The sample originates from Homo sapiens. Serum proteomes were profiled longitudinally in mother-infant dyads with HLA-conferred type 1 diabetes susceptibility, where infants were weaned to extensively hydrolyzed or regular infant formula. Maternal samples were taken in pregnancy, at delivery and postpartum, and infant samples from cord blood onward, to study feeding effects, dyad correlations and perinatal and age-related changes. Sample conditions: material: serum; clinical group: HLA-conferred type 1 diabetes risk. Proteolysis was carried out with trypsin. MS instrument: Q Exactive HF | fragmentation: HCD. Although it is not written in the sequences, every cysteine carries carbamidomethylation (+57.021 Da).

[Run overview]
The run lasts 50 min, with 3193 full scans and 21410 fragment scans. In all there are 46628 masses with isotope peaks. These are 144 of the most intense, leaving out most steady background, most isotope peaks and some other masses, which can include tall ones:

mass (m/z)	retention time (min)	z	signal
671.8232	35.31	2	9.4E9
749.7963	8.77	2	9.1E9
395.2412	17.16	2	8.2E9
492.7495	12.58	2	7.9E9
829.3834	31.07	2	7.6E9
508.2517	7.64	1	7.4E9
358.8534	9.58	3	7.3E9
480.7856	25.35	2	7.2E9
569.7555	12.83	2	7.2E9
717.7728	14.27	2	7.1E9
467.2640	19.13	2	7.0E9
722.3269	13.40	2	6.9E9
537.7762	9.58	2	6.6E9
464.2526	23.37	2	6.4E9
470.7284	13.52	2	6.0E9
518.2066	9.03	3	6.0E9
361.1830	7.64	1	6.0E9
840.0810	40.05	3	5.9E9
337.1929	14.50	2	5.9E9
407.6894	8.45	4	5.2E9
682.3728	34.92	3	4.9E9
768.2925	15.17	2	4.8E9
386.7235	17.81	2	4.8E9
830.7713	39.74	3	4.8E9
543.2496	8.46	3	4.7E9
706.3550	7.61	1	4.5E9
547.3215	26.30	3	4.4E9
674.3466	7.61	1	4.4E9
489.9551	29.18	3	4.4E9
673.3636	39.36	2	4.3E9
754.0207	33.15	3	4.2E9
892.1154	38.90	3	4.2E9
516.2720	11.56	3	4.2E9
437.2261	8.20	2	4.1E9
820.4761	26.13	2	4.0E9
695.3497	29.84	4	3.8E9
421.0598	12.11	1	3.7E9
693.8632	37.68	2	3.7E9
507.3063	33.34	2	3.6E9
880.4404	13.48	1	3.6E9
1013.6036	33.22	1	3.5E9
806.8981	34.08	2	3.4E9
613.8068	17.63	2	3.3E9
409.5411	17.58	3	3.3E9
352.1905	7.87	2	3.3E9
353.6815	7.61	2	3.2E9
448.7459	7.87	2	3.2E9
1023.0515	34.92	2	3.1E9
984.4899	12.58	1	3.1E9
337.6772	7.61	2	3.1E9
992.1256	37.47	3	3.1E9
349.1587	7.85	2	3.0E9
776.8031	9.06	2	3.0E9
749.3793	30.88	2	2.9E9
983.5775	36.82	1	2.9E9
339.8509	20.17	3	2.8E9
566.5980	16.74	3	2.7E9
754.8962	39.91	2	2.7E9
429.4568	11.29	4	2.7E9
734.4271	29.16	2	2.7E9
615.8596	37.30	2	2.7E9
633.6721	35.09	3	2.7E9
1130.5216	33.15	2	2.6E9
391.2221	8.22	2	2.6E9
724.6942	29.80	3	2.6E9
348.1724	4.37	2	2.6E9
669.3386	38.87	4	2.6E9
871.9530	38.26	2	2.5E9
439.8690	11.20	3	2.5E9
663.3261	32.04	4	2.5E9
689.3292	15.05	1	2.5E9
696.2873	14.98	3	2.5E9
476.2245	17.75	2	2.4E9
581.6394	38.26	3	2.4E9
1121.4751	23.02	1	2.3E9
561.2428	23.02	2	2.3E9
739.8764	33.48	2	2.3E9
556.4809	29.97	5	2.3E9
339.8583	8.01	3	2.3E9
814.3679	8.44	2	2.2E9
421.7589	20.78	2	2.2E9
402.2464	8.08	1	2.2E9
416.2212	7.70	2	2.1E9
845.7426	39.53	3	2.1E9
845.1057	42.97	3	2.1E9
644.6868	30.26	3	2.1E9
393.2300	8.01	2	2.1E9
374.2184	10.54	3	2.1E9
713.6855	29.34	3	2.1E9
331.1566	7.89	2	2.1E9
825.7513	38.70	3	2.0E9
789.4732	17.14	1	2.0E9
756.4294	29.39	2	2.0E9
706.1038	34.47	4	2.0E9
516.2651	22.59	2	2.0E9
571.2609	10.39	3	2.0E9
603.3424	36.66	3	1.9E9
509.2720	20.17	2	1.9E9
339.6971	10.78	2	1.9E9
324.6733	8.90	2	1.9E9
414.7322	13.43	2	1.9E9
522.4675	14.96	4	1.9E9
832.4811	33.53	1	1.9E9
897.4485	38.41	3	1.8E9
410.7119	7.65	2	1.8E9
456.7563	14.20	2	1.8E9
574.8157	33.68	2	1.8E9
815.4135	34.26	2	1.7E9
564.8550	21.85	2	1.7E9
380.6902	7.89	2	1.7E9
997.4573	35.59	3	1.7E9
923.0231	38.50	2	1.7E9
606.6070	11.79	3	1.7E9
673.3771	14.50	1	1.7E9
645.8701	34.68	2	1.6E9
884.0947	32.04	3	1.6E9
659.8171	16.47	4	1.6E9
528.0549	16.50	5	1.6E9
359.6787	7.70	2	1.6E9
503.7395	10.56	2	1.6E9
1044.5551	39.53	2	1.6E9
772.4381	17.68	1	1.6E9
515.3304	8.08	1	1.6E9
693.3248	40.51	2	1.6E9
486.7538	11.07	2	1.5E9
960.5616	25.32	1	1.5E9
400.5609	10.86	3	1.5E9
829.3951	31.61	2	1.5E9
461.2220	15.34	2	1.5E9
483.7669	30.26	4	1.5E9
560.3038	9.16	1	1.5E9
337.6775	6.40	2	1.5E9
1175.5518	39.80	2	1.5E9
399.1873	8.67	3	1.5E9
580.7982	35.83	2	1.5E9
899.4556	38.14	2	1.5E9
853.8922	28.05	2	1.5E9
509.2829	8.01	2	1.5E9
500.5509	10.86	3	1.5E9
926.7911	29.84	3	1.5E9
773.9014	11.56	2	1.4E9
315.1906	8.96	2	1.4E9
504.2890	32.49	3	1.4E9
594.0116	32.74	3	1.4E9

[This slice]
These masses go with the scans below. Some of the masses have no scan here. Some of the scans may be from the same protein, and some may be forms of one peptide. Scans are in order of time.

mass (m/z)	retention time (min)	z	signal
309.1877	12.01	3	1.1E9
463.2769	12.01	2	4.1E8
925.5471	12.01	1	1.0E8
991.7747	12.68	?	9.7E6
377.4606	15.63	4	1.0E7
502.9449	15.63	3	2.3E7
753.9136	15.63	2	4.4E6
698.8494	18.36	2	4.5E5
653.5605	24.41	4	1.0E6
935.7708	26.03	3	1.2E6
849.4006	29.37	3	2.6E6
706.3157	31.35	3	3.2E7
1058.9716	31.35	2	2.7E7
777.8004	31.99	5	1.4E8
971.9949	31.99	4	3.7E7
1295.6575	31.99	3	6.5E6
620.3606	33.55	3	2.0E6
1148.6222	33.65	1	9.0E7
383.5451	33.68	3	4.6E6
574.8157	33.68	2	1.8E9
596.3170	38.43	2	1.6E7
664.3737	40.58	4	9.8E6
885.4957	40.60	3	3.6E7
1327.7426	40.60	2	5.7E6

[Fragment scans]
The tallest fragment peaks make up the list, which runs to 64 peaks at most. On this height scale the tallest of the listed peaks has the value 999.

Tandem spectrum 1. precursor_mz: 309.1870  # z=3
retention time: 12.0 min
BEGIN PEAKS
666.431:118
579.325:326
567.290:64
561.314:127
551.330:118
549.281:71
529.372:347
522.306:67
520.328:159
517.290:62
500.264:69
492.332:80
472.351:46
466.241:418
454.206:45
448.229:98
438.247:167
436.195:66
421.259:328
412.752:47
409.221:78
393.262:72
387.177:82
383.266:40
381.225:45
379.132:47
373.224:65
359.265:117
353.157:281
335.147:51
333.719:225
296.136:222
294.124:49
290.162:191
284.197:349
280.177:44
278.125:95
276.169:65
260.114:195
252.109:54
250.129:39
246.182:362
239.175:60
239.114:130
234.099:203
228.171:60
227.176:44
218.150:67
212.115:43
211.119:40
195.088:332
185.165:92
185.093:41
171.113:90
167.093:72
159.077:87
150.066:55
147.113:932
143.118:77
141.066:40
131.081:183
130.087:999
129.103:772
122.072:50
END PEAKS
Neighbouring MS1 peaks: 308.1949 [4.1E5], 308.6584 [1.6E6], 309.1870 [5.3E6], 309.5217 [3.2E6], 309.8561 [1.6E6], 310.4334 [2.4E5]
Suggested sequence: TGTHGLLVK
Est. probability: 99%
Ions assigned:
BEGIN PEAKS
666.431:118 (y6)
579.325:326 (n/a)
567.290:64 (b6)
561.314:127 (n/a)
551.330:118 (n/a)
549.281:71 (b6-18)
529.372:347 (y5)
522.306:67 (n/a)
520.328:159 (n/a)
517.290:62 (n/a)
500.264:69 (n/a)
492.332:80 (n/a)
472.351:46 (y4)
466.241:418 (n/a)
454.206:45 (b5)
448.229:98 (n/a)
438.247:167 (n/a)
436.195:66 (b5-18)
421.259:328 (int HGLL)
412.752:47 (y8^2)
409.221:78 (int THGL)
393.262:72 (n/a)
387.177:82 (n/a)
383.266:40 (int GLLV)
381.225:45 (n/a)
379.132:47 (n/a)
373.224:65 (n/a)
359.265:117 (y3)
353.157:281 (int GTHG)
335.147:51 (n/a)
333.719:225 (y6^2)
296.136:222 (int GTH)
294.124:49 (n/a)
290.162:191 (n/a)
284.197:349 (int GLL)
280.177:44 (n/a)
278.125:95 (int GTH-18)
276.169:65 (n/a)
260.114:195 (n/a)
252.109:54 (n/a)
250.129:39 (n/a)
246.182:362 (y2)
239.175:60 (n/a)
239.114:130 (n/a)
234.099:203 (n/a)
228.171:60 (y2-18)
227.176:44 (n/a)
218.150:67 (n/a)
212.115:43 (n/a)
211.119:40 (n/a)
195.088:332 (n/a)
185.165:92 (n/a)
185.093:41 (n/a)
171.113:90 (n/a)
167.093:72 (n/a)
159.077:87 (b2)
150.066:55 (n/a)
147.113:932 (y1)
143.118:77 (n/a)
141.066:40 (b2-18)
131.081:183 (a2)
130.087:999 (y1-17)
129.103:772 (y1-18)
122.072:50 (n/a)
END PEAKS

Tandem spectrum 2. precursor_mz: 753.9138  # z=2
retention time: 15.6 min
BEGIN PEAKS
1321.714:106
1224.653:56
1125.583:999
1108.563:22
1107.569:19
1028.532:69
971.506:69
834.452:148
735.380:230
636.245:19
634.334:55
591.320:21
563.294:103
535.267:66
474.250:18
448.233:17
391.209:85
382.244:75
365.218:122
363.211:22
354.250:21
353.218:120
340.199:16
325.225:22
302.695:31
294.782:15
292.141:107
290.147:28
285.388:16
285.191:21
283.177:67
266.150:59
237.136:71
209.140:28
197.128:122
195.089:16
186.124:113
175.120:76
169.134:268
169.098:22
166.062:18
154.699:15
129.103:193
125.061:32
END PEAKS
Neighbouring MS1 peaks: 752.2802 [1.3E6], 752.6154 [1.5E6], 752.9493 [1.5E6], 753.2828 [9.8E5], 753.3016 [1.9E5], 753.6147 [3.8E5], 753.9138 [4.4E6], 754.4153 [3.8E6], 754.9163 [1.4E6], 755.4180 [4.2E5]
Suggested sequence: GKPVPGHVTVSICR
Est. probability: 99%
Ions assigned:
BEGIN PEAKS
1321.714:106 (y12)
1224.653:56 (y11)
1125.583:999 (y10)
1108.563:22 (y10-17)
1107.569:19 (y10-18)
1028.532:69 (y9)
971.506:69 (y8)
834.452:148 (y7)
735.380:230 (y6)
636.245:19 (n/a)
634.334:55 (y5)
591.320:21 (n/a)
563.294:103 (y10^2)
535.267:66 (y4)
474.250:18 (n/a)
448.233:17 (y3)
391.209:85 (int VPGH)
382.244:75 (b4)
365.218:122 (b4-17)
363.211:22 (n/a)
354.250:21 (a4)
353.218:120 (n/a)
340.199:16 (n/a)
325.225:22 (int KPV)
302.695:31 (n/a)
294.782:15 (n/a)
292.141:107 (int PGH)
290.147:28 (n/a)
285.388:16 (n/a)
285.191:21 (n/a)
283.177:67 (b3)
266.150:59 (b3-17)
237.136:71 (int HV)
209.140:28 (int HV-28)
197.128:122 (int PV)
195.089:16 (int GH)
186.124:113 (b2)
175.120:76 (y1)
169.134:268 (int PV-28)
169.098:22 (b2-17)
166.062:18 (n/a)
154.699:15 (n/a)
129.103:193 (n/a)
125.061:32 (n/a)
END PEAKS

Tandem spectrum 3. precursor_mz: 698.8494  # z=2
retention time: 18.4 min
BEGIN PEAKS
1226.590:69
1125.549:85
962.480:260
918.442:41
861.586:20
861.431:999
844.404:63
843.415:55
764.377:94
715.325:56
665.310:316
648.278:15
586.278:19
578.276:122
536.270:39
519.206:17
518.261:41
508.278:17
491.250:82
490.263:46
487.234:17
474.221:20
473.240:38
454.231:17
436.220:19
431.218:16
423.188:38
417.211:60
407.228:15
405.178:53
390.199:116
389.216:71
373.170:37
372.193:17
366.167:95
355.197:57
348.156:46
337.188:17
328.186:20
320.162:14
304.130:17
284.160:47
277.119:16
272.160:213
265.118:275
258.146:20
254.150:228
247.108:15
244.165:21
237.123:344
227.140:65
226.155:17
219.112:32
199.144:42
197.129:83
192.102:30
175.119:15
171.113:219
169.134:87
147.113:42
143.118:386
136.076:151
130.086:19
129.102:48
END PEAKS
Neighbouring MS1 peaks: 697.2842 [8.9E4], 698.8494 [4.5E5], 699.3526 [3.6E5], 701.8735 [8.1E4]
Suggested sequence: GITYTPVSSTNEK
Est. probability: 99%
Ions assigned:
BEGIN PEAKS
1226.590:69 (y11)
1125.549:85 (y10)
962.480:260 (y9)
918.442:41 (n/a)
861.586:20 (n/a)
861.431:999 (y8)
844.404:63 (y8-17)
843.415:55 (y8-18)
764.377:94 (y7)
715.325:56 (n/a)
665.310:316 (y6)
648.278:15 (y6-17)
586.278:19 (n/a)
578.276:122 (y5)
536.270:39 (b5)
519.206:17 (n/a)
518.261:41 (b5-18)
508.278:17 (a5)
491.250:82 (y4)
490.263:46 (n/a)
487.234:17 (n/a)
474.221:20 (y4-17)
473.240:38 (y4-18)
454.231:17 (n/a)
436.220:19 (n/a)
431.218:16 (y8^2)
423.188:38 (n/a)
417.211:60 (b4-18)
407.228:15 (n/a)
405.178:53 (n/a)
390.199:116 (y3)
389.216:71 (n/a)
373.170:37 (y3-17)
372.193:17 (n/a)
366.167:95 (int TYT)
355.197:57 (n/a)
348.156:46 (int TYT-18)
337.188:17 (n/a)
328.186:20 (n/a)
320.162:14 (n/a)
304.130:17 (n/a)
284.160:47 (int PVS)
277.119:16 (n/a)
272.160:213 (b3)
265.118:275 (int TY)
258.146:20 (y2-18)
254.150:228 (b3-18)
247.108:15 (int TY-18)
244.165:21 (a3)
237.123:344 (int TY-28)
227.140:65 (n/a)
226.155:17 (n/a)
219.112:32 (n/a)
199.144:42 (n/a)
197.129:83 (int PV)
192.102:30 (n/a)
175.119:15 (n/a)
171.113:219 (b2)
169.134:87 (int PV-28)
147.113:42 (y1)
143.118:386 (a2)
136.076:151 (immonium Y)
130.086:19 (y1-17)
129.102:48 (y1-18)
END PEAKS

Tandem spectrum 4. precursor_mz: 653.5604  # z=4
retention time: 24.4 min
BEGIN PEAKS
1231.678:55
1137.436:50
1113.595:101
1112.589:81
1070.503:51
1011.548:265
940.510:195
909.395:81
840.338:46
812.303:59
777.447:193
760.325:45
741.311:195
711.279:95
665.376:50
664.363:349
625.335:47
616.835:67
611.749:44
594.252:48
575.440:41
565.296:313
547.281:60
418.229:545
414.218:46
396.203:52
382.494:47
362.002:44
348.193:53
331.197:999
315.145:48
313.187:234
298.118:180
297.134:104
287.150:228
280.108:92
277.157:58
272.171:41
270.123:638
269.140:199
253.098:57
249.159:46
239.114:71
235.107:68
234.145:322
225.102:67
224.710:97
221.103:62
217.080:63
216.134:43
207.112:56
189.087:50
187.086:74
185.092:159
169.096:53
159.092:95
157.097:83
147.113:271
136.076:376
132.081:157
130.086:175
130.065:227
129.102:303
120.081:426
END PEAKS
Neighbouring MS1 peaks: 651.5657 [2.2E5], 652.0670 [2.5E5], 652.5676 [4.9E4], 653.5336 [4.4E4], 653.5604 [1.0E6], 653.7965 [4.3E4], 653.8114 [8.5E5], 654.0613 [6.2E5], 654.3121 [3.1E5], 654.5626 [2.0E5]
Suggested sequence: QWVSEEHEEAHHTAYLVFSPSK
Est. probability: 99%
Ions assigned:
BEGIN PEAKS
1231.678:55 (n/a)
1137.436:50 (b9-17)
1113.595:101 (y10 M+1)
1112.589:81 (y10)
1070.503:51 (n/a)
1011.548:265 (y9)
940.510:195 (y8)
909.395:81 (b15-17^2)
840.338:46 (n/a)
812.303:59 (n/a)
777.447:193 (y7)
760.325:45 (n/a)
741.311:195 (b6-18)
711.279:95 (n/a)
665.376:50 (n/a)
664.363:349 (y6)
625.335:47 (y11^2)
616.835:67 (n/a)
611.749:44 (n/a)
594.252:48 (n/a)
575.440:41 (n/a)
565.296:313 (y5)
547.281:60 (y5-18)
418.229:545 (y4)
414.218:46 (b3)
396.203:52 (b3-18)
382.494:47 (n/a)
362.002:44 (n/a)
348.193:53 (int AYL)
331.197:999 (y3)
315.145:48 (b2)
313.187:234 (y3-18)
298.118:180 (b2-17)
297.134:104 (b2-18)
287.150:228 (a2)
280.108:92 (n/a)
277.157:58 (n/a)
272.171:41 (n/a)
270.123:638 (n/a)
269.140:199 (n/a)
253.098:57 (n/a)
249.159:46 (n/a)
239.114:71 (int HT)
235.107:68 (int AY)
234.145:322 (y2)
225.102:67 (n/a)
224.710:97 (n/a)
221.103:62 (int HT-18)
217.080:63 (int SE)
216.134:43 (y2-18)
207.112:56 (int AY-28)
189.087:50 (int SE-28)
187.086:74 (n/a)
185.092:159 (int SP)
169.096:53 (n/a)
159.092:95 (immonium W)
157.097:83 (y3-18^2)
147.113:271 (y1)
136.076:376 (immonium Y)
132.081:157 (n/a)
130.086:175 (y1-17)
130.065:227 (n/a)
129.102:303 (y1-18)
120.081:426 (immonium F)
END PEAKS

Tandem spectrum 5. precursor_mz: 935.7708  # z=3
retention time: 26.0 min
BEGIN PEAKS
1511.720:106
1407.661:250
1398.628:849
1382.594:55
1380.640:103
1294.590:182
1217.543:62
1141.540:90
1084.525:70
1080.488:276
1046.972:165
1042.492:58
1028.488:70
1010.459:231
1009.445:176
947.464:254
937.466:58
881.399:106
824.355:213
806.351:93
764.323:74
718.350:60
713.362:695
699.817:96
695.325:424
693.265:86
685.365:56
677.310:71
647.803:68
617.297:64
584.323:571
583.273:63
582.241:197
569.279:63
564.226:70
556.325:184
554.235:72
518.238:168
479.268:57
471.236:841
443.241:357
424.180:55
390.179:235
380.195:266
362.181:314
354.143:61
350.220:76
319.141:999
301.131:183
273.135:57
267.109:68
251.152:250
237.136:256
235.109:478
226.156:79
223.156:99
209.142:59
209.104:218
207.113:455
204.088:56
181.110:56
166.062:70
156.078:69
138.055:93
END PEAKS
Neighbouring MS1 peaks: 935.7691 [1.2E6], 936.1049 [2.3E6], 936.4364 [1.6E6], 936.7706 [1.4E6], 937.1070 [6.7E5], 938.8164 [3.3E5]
Suggested sequence: SFVHLEPMSHELPCGHTQTVQAHY
Est. probability: 99%
Ions assigned:
BEGIN PEAKS
1511.720:106 (y13)
1407.661:250 (b12)
1398.628:849 (y12)
1382.594:55 (n/a)
1380.640:103 (n/a)
1294.590:182 (b11)
1217.543:62 (n/a)
1141.540:90 (y10)
1084.525:70 (y9)
1080.488:276 (n/a)
1046.972:165 (y18^2)
1042.492:58 (n/a)
1028.488:70 (b9)
1010.459:231 (n/a)
1009.445:176 (n/a)
947.464:254 (y8)
937.466:58 (n/a)
881.399:106 (n/a)
824.355:213 (n/a)
806.351:93 (n/a)
764.323:74 (n/a)
718.350:60 (y6)
713.362:695 (b6)
699.817:96 (y12^2)
695.325:424 (int PMSHEL)
693.265:86 (n/a)
685.365:56 (a6)
677.310:71 (n/a)
647.803:68 (b11^2)
617.297:64 (y5)
584.323:571 (b5)
583.273:63 (b10^2)
582.241:197 (n/a)
569.279:63 (n/a)
564.226:70 (n/a)
556.325:184 (a5)
554.235:72 (n/a)
518.238:168 (y4)
479.268:57 (n/a)
471.236:841 (b4)
443.241:357 (a4)
424.180:55 (n/a)
390.179:235 (y3)
380.195:266 (int HLE)
362.181:314 (int HLE-18)
354.143:61 (int SHE)
350.220:76 (int VHL)
319.141:999 (y2)
301.131:183 (y2-18)
273.135:57 (n/a)
267.109:68 (int HE)
251.152:250 (int HL)
237.136:256 (int VH)
235.109:478 (b2)
226.156:79 (n/a)
223.156:99 (int HL-28)
209.142:59 (int VH-28)
209.104:218 (int AH)
207.113:455 (a2)
204.088:56 (n/a)
181.110:56 (int AH-28)
166.062:70 (n/a)
156.078:69 (n/a)
138.055:93 (n/a)
END PEAKS

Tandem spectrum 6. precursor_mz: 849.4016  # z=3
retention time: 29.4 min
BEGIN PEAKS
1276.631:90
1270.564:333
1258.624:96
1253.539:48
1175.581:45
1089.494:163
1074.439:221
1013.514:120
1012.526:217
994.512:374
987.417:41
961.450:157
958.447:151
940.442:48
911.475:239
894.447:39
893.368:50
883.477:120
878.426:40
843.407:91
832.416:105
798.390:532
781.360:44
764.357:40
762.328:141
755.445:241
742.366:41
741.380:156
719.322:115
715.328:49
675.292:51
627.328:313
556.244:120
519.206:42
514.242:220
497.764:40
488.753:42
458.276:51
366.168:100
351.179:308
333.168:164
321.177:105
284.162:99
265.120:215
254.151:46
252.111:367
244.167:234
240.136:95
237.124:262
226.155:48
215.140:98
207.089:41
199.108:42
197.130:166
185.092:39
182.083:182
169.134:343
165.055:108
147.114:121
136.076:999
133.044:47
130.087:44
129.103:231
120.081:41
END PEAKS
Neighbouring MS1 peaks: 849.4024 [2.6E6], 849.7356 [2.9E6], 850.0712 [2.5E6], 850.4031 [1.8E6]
Suggested sequence: HNVYINGITYTPVSSTNEKDMY
Est. probability: 99%
Ions assigned:
BEGIN PEAKS
1276.631:90 (b11)
1270.564:333 (y11)
1258.624:96 (b11-18)
1253.539:48 (y11-17)
1175.581:45 (b10)
1089.494:163 (y19-18^2)
1074.439:221 (y9)
1013.514:120 (n/a)
1012.526:217 (b9)
994.512:374 (b9-18)
987.417:41 (y8)
961.450:157 (n/a)
958.447:151 (n/a)
940.442:48 (n/a)
911.475:239 (b8)
894.447:39 (b8-17)
893.368:50 (n/a)
883.477:120 (a8)
878.426:40 (n/a)
843.407:91 (p-18^3)
832.416:105 (n/a)
798.390:532 (b7)
781.360:44 (b7-17)
764.357:40 (n/a)
762.328:141 (n/a)
755.445:241 (n/a)
742.366:41 (n/a)
741.380:156 (b6)
719.322:115 (n/a)
715.328:49 (n/a)
675.292:51 (n/a)
627.328:313 (b5)
556.244:120 (y4)
519.206:42 (n/a)
514.242:220 (b4)
497.764:40 (b9-18^2)
488.753:42 (n/a)
458.276:51 (n/a)
366.168:100 (int TYT)
351.179:308 (b3)
333.168:164 (b3-18)
321.177:105 (n/a)
284.162:99 (int PVS)
265.120:215 (int TY)
254.151:46 (n/a)
252.111:367 (b2)
244.167:234 (n/a)
240.136:95 (n/a)
237.124:262 (int TY-28)
226.155:48 (n/a)
215.140:98 (int IT)
207.089:41 (n/a)
199.108:42 (int TP)
197.130:166 (int PV)
185.092:39 (n/a)
182.083:182 (y1)
169.134:343 (int PV-28)
165.055:108 (n/a)
147.114:121 (n/a)
136.076:999 (immonium Y)
133.044:47 (n/a)
130.087:44 (n/a)
129.103:231 (n/a)
120.081:41 (n/a)
END PEAKS

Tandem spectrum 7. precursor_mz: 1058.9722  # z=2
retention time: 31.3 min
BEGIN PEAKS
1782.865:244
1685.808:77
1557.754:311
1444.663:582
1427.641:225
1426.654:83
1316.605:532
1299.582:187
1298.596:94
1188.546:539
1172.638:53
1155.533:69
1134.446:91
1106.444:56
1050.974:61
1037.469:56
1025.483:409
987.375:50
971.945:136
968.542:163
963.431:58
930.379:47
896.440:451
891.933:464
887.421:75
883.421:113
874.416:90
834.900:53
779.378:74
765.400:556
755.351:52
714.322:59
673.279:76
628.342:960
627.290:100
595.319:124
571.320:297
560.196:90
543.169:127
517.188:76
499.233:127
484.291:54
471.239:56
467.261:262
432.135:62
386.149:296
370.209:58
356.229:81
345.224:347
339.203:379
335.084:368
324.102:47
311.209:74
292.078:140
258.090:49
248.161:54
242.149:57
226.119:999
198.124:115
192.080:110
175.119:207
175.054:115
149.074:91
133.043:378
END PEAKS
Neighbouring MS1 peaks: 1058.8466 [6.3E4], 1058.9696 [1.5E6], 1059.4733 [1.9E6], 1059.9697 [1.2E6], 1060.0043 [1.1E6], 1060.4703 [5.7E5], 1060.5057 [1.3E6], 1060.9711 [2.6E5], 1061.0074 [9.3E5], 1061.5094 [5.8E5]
Suggested sequence: (+43.01)-MCPQLQQYEMHGPEGLR
Est. probability: 85%
Ions assigned:
BEGIN PEAKS
1782.865:244 (y15)
1685.808:77 (y14)
1557.754:311 (y13)
1444.663:582 (y12)
1427.641:225 (y12-17)
1426.654:83 (y12-18)
1316.605:532 (y11)
1299.582:187 (y11-17)
1298.596:94 (y11-18)
1188.546:539 (y10)
1172.638:53 (n/a)
1155.533:69 (n/a)
1134.446:91 (n/a)
1106.444:56 (n/a)
1050.974:61 (n/a)
1037.469:56 (n/a)
1025.483:409 (y9)
987.375:50 (n/a)
971.945:136 (y16^2)
968.542:163 (n/a)
963.431:58 (y16-17^2)
930.379:47 (n/a)
896.440:451 (y8)
891.933:464 (y15^2)
887.421:75 (n/a)
883.421:113 (y15-17^2)
874.416:90 (n/a)
834.900:53 (y14-17^2)
779.378:74 (y13^2)
765.400:556 (y7)
755.351:52 (n/a)
714.322:59 (y12-17^2)
673.279:76 (b5)
628.342:960 (y6)
627.290:100 (n/a)
595.319:124 (int PQLQQ)
571.320:297 (y5)
560.196:90 (b4)
543.169:127 (b4-17)
517.188:76 (n/a)
499.233:127 (int CPQL)
484.291:54 (n/a)
471.239:56 (n/a)
467.261:262 (int PQLQ)
432.135:62 (b3)
386.149:296 (int CPQ)
370.209:58 (int QLQ)
356.229:81 (n/a)
345.224:347 (y3)
339.203:379 (int PQL)
335.084:368 (b2)
324.102:47 (n/a)
311.209:74 (n/a)
292.078:140 (n/a)
258.090:49 (int CP)
248.161:54 (n/a)
242.149:57 (int QL)
226.119:999 (int PQ)
198.124:115 (int PQ-28)
192.080:110 (n/a)
175.119:207 (y1)
175.054:115 (b1)
149.074:91 (n/a)
133.043:378 (immonium C(cam))
END PEAKS

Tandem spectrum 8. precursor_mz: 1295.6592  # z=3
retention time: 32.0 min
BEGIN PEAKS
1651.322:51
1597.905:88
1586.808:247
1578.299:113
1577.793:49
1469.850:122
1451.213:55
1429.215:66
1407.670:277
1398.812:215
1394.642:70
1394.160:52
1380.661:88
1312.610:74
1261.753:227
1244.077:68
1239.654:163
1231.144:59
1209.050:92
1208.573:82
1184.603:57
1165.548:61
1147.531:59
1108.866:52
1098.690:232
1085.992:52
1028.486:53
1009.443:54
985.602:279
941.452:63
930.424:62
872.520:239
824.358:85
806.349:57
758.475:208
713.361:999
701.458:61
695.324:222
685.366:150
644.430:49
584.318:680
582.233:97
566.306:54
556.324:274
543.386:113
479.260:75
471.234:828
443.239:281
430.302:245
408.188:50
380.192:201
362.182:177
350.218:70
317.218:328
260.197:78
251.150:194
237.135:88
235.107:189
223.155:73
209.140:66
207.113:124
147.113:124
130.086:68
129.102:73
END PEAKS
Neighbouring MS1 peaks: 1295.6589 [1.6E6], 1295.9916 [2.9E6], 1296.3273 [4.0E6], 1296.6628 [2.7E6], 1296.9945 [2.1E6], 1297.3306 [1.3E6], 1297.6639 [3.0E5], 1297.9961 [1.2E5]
Against scan 5, the neutral mass is about 1079.67 Da heavier. Recurring here: scan 5's b2, b4, b5, b6, b9 and b12. Moved by the same mass, divided by the ion's charge: scan 5's y2 to 1398.81 (y13 here), y3 to 1469.85 (y14 here), y4 to 1597.91 (y15 here), y12^2 to 1239.65 (y23^2 here), y18^2 to 1586.81 (y29^2 here).
Suggested sequence: SFVHLEPMSHELPCGHTQTVQAHYILNGGTLLGLK
Est. probability: 99%
Ions assigned:
BEGIN PEAKS
1651.322:51 (y30^2)
1597.905:88 (y15)
1586.808:247 (y29^2)
1578.299:113 (y29-17^2)
1577.793:49 (y29-18^2)
1469.850:122 (y14)
1451.213:55 (n/a)
1429.215:66 (n/a)
1407.670:277 (b12)
1398.812:215 (y13)
1394.642:70 (n/a)
1394.160:52 (n/a)
1380.661:88 (n/a)
1312.610:74 (b23^2)
1261.753:227 (y12)
1244.077:68 (b22^2)
1239.654:163 (y23^2)
1231.144:59 (y23-17^2)
1209.050:92 (n/a)
1208.573:82 (n/a)
1184.603:57 (y32^3)
1165.548:61 (b10)
1147.531:59 (b10-18)
1108.866:52 (n/a)
1098.690:232 (y11)
1085.992:52 (b19-18^2)
1028.486:53 (b9)
1009.443:54 (n/a)
985.602:279 (y10)
941.452:63 (b8)
930.424:62 (n/a)
872.520:239 (y9)
824.358:85 (n/a)
806.349:57 (n/a)
758.475:208 (y8)
713.361:999 (b6)
701.458:61 (y7)
695.324:222 (n/a)
685.366:150 (a6)
644.430:49 (y6)
584.318:680 (b5)
582.233:97 (int PMSHE)
566.306:54 (b5-18)
556.324:274 (a5)
543.386:113 (y5)
479.260:75 (int VHLE)
471.234:828 (b4)
443.239:281 (a4)
430.302:245 (y4)
408.188:50 (n/a)
380.192:201 (int HLE)
362.182:177 (int HLE-18)
350.218:70 (int VHL)
317.218:328 (y3)
260.197:78 (y2)
251.150:194 (int HL)
237.135:88 (int VH)
235.107:189 (b2)
223.155:73 (int HL-28)
209.140:66 (int VH-28)
207.113:124 (a2)
147.113:124 (y1)
130.086:68 (y1-17)
129.102:73 (y1-18)
END PEAKS

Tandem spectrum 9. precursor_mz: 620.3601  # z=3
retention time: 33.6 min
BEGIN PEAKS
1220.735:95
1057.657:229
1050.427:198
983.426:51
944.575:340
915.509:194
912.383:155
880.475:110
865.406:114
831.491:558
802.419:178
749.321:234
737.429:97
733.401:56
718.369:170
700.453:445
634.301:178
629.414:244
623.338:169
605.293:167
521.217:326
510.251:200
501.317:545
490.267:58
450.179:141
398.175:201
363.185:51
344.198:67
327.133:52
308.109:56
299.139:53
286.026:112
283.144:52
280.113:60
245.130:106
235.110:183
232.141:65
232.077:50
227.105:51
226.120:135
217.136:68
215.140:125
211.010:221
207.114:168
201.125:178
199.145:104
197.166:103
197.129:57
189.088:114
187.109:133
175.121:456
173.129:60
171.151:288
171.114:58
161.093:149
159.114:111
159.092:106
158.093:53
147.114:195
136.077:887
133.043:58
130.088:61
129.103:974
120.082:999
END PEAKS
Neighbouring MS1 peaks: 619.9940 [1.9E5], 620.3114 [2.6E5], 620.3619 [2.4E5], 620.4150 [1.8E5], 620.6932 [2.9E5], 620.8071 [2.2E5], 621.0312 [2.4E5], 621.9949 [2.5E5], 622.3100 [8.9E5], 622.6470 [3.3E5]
Suggested sequence: KLSFYYLIMAKGGIVR
Est. probability: 99%
Ions assigned:
BEGIN PEAKS
1220.735:95 (y11)
1057.657:229 (y10)
1050.427:198 (n/a)
983.426:51 (n/a)
944.575:340 (y9)
915.509:194 (b7)
912.383:155 (n/a)
880.475:110 (n/a)
865.406:114 (n/a)
831.491:558 (y8)
802.419:178 (b6)
749.321:234 (n/a)
737.429:97 (n/a)
733.401:56 (n/a)
718.369:170 (n/a)
700.453:445 (y7)
634.301:178 (n/a)
629.414:244 (y6)
623.338:169 (n/a)
605.293:167 (n/a)
521.217:326 (n/a)
510.251:200 (n/a)
501.317:545 (y5)
490.267:58 (n/a)
450.179:141 (n/a)
398.175:201 (int SFY)
363.185:51 (n/a)
344.198:67 (n/a)
327.133:52 (int YY)
308.109:56 (n/a)
299.139:53 (int YY-28)
286.026:112 (n/a)
283.144:52 (n/a)
280.113:60 (n/a)
245.130:106 (n/a)
235.110:183 (int SF)
232.141:65 (n/a)
232.077:50 (n/a)
227.105:51 (n/a)
226.120:135 (n/a)
217.136:68 (n/a)
215.140:125 (n/a)
211.010:221 (n/a)
207.114:168 (int SF-28)
201.125:178 (int LS)
199.145:104 (n/a)
197.166:103 (n/a)
197.129:57 (n/a)
189.088:114 (n/a)
187.109:133 (n/a)
175.121:456 (y1)
173.129:60 (int LS-28)
171.151:288 (n/a)
171.114:58 (int GI)
161.093:149 (n/a)
159.114:111 (n/a)
159.092:106 (n/a)
158.093:53 (y1-17)
147.114:195 (n/a)
136.077:887 (immonium Y)
133.043:58 (n/a)
130.088:61 (n/a)
129.103:974 (n/a)
120.082:999 (immonium F)
END PEAKS

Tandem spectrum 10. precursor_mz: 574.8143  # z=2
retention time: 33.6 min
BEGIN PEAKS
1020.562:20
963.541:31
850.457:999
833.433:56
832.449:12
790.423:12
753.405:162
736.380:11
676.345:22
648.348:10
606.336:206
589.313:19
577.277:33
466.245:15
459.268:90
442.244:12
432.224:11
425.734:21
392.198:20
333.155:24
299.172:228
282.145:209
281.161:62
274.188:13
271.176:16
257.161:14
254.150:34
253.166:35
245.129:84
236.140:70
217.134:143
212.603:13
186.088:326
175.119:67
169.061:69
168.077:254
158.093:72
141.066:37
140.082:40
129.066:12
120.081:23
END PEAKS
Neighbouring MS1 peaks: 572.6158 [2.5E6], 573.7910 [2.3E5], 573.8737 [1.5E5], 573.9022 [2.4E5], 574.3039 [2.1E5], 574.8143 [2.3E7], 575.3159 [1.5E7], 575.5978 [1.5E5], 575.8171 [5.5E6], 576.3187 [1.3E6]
Suggested sequence: QGIPFFGQVR
Est. probability: 99%
Ions assigned:
BEGIN PEAKS
1020.562:20 (y9)
963.541:31 (y8)
850.457:999 (y7)
833.433:56 (y7-17)
832.449:12 (n/a)
790.423:12 (n/a)
753.405:162 (y6)
736.380:11 (y6-17)
676.345:22 (int PFFGQV)
648.348:10 (n/a)
606.336:206 (y5)
589.313:19 (y5-17)
577.277:33 (int PFFGQ)
466.245:15 (n/a)
459.268:90 (y4)
442.244:12 (y4-17)
432.224:11 (int FGQV)
425.734:21 (y7^2)
392.198:20 (int PFF)
333.155:24 (int FGQ)
299.172:228 (b3)
282.145:209 (b3-17)
281.161:62 (b3-18)
274.188:13 (y2)
271.176:16 (a3)
257.161:14 (y2-17)
254.150:34 (n/a)
253.166:35 (n/a)
245.129:84 (int PF)
236.140:70 (n/a)
217.134:143 (int PF-28)
212.603:13 (n/a)
186.088:326 (b2)
175.119:67 (y1)
169.061:69 (b2-17)
168.077:254 (b2-18)
158.093:72 (a2)
141.066:37 (n/a)
140.082:40 (n/a)
129.066:12 (n/a)
120.081:23 (immonium F)
END PEAKS

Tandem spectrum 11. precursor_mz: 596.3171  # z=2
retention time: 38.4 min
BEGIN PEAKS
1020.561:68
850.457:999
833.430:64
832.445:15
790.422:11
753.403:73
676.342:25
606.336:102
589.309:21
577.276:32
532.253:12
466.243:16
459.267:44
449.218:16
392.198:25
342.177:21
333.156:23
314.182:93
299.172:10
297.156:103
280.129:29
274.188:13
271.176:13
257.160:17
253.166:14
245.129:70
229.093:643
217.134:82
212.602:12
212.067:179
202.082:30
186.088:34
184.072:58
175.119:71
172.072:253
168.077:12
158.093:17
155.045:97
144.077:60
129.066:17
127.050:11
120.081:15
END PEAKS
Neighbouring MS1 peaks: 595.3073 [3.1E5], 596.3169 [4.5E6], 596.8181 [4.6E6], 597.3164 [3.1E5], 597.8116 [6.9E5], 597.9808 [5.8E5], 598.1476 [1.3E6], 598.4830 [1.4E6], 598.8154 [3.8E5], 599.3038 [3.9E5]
Against scan 10, this peptide measures about 43.01 Da heavier. The peaks in common include that scan's y1, y2, y4, y5, y6, y7 and y9. Moved by the same mass: that scan's b2 to 229.09, b3 to 342.18.
Suggested sequence: (+43.01)-QGIPFFGQVR
Est. probability: 85%
Ions assigned:
BEGIN PEAKS
1020.561:68 (y9)
850.457:999 (y7)
833.430:64 (y7-17)
832.445:15 (n/a)
790.422:11 (n/a)
753.403:73 (y6)
676.342:25 (int PFFGQV)
606.336:102 (y5)
589.309:21 (y5-17)
577.276:32 (int PFFGQ)
532.253:12 (n/a)
466.243:16 (n/a)
459.267:44 (y4)
449.218:16 (int PFFG)
392.198:25 (int PFF)
342.177:21 (b3)
333.156:23 (int FGQ)
314.182:93 (a3)
299.172:10 (n/a)
297.156:103 (n/a)
280.129:29 (n/a)
274.188:13 (y2)
271.176:13 (n/a)
257.160:17 (y2-17)
253.166:14 (n/a)
245.129:70 (int PF)
229.093:643 (b2)
217.134:82 (int PF-28)
212.602:12 (n/a)
212.067:179 (b2-17)
202.082:30 (n/a)
186.088:34 (int GQ)
184.072:58 (n/a)
175.119:71 (y1)
172.072:253 (b1)
168.077:12 (n/a)
158.093:17 (y1-17)
155.045:97 (n/a)
144.077:60 (a1)
129.066:17 (n/a)
127.050:11 (n/a)
120.081:15 (immonium F)
END PEAKS

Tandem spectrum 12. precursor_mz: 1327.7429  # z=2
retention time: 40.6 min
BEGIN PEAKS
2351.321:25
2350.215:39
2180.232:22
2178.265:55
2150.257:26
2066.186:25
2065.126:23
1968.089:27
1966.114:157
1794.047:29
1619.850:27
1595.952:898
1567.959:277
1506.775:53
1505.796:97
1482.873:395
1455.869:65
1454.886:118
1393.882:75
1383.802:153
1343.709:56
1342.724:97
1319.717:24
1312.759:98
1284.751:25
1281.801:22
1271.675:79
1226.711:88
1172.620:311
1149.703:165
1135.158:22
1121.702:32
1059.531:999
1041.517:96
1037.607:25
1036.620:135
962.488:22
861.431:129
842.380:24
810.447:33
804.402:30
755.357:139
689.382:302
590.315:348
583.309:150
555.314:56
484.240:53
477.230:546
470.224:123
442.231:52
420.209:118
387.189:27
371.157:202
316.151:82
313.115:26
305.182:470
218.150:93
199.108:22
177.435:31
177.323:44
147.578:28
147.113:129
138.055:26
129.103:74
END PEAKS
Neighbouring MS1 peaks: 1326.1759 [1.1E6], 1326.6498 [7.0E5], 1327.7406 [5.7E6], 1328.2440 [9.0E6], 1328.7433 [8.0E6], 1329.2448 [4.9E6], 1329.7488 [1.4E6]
Suggested sequence: SDIAPVARLLIYAVLPTGDVIGDSAK
Est. probability: 99%
Ions assigned:
BEGIN PEAKS
2351.321:25 (n/a)
2350.215:39 (n/a)
2180.232:22 (n/a)
2178.265:55 (b21)
2150.257:26 (a21)
2066.186:25 (n/a)
2065.126:23 (n/a)
1968.089:27 (n/a)
1966.114:157 (b19)
1794.047:29 (b17)
1619.850:27 (n/a)
1595.952:898 (b15)
1567.959:277 (a15)
1506.775:53 (n/a)
1505.796:97 (y15)
1482.873:395 (b14)
1455.869:65 (n/a)
1454.886:118 (n/a)
1393.882:75 (n/a)
1383.802:153 (b13)
1343.709:56 (n/a)
1342.724:97 (y14)
1319.717:24 (n/a)
1312.759:98 (b12)
1284.751:25 (n/a)
1281.801:22 (n/a)
1271.675:79 (y13)
1226.711:88 (y24^2)
1172.620:311 (y12)
1149.703:165 (b11)
1135.158:22 (n/a)
1121.702:32 (a11)
1059.531:999 (y11)
1041.517:96 (y11-18)
1037.607:25 (n/a)
1036.620:135 (b10)
962.488:22 (y10)
861.431:129 (y9)
842.380:24 (n/a)
810.447:33 (b8)
804.402:30 (y8)
755.357:139 (n/a)
689.382:302 (y7)
590.315:348 (y6)
583.309:150 (b6)
555.314:56 (a6)
484.240:53 (b5)
477.230:546 (y5)
470.224:123 (int PTGDV)
442.231:52 (n/a)
420.209:118 (y4)
387.189:27 (b4)
371.157:202 (int PTGD)
316.151:82 (b3)
313.115:26 (n/a)
305.182:470 (y3)
218.150:93 (y2)
199.108:22 (int PT)
177.435:31 (n/a)
177.323:44 (n/a)
147.578:28 (n/a)
147.113:129 (y1)
138.055:26 (n/a)
129.103:74 (y1-18)
END PEAKS

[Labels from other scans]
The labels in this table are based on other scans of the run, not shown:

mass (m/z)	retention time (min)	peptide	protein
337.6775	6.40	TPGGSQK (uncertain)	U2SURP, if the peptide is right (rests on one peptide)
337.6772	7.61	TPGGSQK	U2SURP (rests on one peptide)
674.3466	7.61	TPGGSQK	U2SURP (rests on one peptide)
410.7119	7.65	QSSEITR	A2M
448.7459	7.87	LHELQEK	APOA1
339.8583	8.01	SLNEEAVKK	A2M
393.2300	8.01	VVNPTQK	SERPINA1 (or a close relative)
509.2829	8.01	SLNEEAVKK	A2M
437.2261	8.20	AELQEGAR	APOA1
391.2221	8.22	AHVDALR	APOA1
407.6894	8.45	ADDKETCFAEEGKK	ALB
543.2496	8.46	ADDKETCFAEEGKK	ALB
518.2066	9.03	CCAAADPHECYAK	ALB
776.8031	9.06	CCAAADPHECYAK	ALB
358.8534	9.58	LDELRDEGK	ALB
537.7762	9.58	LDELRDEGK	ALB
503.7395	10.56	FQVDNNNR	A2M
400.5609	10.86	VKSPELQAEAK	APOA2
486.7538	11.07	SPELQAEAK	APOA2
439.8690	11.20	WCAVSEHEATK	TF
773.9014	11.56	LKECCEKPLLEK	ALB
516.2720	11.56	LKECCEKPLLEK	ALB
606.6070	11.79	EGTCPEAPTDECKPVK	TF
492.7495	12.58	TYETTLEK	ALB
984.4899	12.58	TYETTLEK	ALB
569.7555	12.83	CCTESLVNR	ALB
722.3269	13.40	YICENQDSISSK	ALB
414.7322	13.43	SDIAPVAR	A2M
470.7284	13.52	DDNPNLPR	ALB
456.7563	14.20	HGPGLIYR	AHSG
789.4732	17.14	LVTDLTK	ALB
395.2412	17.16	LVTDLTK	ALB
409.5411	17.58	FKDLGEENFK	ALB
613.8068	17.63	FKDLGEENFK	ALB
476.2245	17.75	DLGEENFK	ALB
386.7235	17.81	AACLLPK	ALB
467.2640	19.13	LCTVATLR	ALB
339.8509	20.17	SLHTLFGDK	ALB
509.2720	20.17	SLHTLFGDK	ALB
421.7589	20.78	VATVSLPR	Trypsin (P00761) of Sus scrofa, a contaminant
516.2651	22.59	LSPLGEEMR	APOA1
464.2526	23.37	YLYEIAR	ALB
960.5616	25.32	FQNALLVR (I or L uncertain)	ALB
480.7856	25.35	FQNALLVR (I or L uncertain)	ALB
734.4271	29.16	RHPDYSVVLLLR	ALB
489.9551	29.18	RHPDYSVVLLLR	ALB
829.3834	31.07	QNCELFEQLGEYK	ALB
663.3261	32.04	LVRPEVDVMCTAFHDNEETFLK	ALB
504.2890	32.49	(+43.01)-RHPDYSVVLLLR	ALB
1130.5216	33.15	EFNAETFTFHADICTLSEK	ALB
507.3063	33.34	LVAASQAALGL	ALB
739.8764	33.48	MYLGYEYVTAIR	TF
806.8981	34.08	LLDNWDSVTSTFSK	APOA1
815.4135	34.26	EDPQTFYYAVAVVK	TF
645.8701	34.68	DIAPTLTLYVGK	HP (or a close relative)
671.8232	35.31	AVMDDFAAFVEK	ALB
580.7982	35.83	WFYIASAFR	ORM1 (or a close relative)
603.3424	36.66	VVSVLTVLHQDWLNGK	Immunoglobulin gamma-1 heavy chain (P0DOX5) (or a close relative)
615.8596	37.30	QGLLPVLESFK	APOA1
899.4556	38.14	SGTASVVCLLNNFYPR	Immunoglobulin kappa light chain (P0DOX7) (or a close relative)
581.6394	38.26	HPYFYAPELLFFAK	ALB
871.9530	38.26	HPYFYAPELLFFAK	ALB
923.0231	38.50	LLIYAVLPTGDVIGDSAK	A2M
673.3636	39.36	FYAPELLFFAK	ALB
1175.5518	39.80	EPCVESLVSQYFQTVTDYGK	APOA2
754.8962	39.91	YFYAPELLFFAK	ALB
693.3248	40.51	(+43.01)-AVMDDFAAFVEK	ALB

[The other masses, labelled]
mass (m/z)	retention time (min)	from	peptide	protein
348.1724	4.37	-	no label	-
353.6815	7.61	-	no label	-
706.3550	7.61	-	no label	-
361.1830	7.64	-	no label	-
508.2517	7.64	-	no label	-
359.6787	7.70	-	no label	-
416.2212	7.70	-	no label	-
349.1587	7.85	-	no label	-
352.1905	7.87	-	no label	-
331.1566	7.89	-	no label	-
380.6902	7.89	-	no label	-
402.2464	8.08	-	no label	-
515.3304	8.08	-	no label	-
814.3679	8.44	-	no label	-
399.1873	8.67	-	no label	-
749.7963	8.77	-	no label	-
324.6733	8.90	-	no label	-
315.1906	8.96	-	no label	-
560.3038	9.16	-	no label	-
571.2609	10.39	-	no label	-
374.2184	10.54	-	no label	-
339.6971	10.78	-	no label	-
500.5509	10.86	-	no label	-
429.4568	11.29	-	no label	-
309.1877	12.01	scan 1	TGTHGLLVK	A2M
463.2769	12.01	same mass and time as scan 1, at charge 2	TGTHGLLVK	A2M
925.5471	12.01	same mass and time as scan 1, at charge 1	TGTHGLLVK	A2M
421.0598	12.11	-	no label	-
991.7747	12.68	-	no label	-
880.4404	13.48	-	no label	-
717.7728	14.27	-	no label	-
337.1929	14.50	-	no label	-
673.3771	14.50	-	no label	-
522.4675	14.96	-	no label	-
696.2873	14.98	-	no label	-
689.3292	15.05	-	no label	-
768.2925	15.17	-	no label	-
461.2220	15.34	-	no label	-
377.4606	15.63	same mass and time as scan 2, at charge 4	GKPVPGHVTVSICR	A2M
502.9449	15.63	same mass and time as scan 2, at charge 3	GKPVPGHVTVSICR	A2M
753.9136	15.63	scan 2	GKPVPGHVTVSICR	A2M
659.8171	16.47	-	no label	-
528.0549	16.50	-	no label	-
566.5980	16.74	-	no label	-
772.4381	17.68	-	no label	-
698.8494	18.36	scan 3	GITYTPVSSTNEK	A2M
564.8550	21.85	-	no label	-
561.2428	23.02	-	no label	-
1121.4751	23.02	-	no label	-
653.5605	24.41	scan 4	QWVSEEHEEAHHTAYLVFSPSK	A2M
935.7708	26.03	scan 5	SFVHLEPMSHELPCGHTQTVQAHY	A2M
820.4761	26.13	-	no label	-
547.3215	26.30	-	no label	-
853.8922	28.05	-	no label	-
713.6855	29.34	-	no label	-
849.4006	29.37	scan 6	HNVYINGITYTPVSSTNEKDMY	A2M
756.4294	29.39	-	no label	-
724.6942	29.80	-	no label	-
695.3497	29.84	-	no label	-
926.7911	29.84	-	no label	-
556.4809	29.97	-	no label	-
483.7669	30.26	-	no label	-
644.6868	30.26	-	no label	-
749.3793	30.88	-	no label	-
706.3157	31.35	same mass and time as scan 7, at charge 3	(+43.01)-MCPQLQQYEMHGPEGLR	A2M
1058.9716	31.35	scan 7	(+43.01)-MCPQLQQYEMHGPEGLR	A2M
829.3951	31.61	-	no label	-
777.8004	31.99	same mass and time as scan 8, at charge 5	SFVHLEPMSHELPCGHTQTVQAHYILNGGTLLGLK	A2M
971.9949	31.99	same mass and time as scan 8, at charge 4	SFVHLEPMSHELPCGHTQTVQAHYILNGGTLLGLK	A2M
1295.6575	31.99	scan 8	SFVHLEPMSHELPCGHTQTVQAHYILNGGTLLGLK	A2M
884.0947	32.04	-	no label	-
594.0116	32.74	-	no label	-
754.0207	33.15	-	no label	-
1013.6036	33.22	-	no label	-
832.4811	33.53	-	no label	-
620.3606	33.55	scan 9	KLSFYYLIMAKGGIVR	A2M
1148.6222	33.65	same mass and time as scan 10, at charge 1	QGIPFFGQVR	A2M
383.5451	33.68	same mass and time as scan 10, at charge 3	QGIPFFGQVR	A2M
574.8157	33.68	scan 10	QGIPFFGQVR	A2M
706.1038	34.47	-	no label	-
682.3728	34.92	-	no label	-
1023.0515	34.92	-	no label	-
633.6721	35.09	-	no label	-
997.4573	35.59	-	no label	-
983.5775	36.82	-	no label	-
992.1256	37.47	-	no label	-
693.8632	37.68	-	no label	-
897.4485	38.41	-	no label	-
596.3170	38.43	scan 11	(+43.01)-QGIPFFGQVR	A2M
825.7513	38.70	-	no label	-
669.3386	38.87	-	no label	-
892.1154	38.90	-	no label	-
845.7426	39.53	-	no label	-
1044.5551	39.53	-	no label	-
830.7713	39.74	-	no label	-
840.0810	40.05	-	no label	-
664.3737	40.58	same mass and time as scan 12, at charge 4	SDIAPVARLLIYAVLPTGDVIGDSAK	A2M
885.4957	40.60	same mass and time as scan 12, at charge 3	SDIAPVARLLIYAVLPTGDVIGDSAK	A2M
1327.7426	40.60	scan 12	SDIAPVARLLIYAVLPTGDVIGDSAK	A2M
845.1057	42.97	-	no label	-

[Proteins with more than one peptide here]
- Scans 1, 2, 3, 4, 5, 6, 7, 8, 9, 10, 11 and 12: 11 peptides of Alpha-2-macroglobulin (A2M, P01023). These scans cover residues 257-270, 361-370, 435-516, 532-557, 646-667 and 688-704 of its 1474 residues.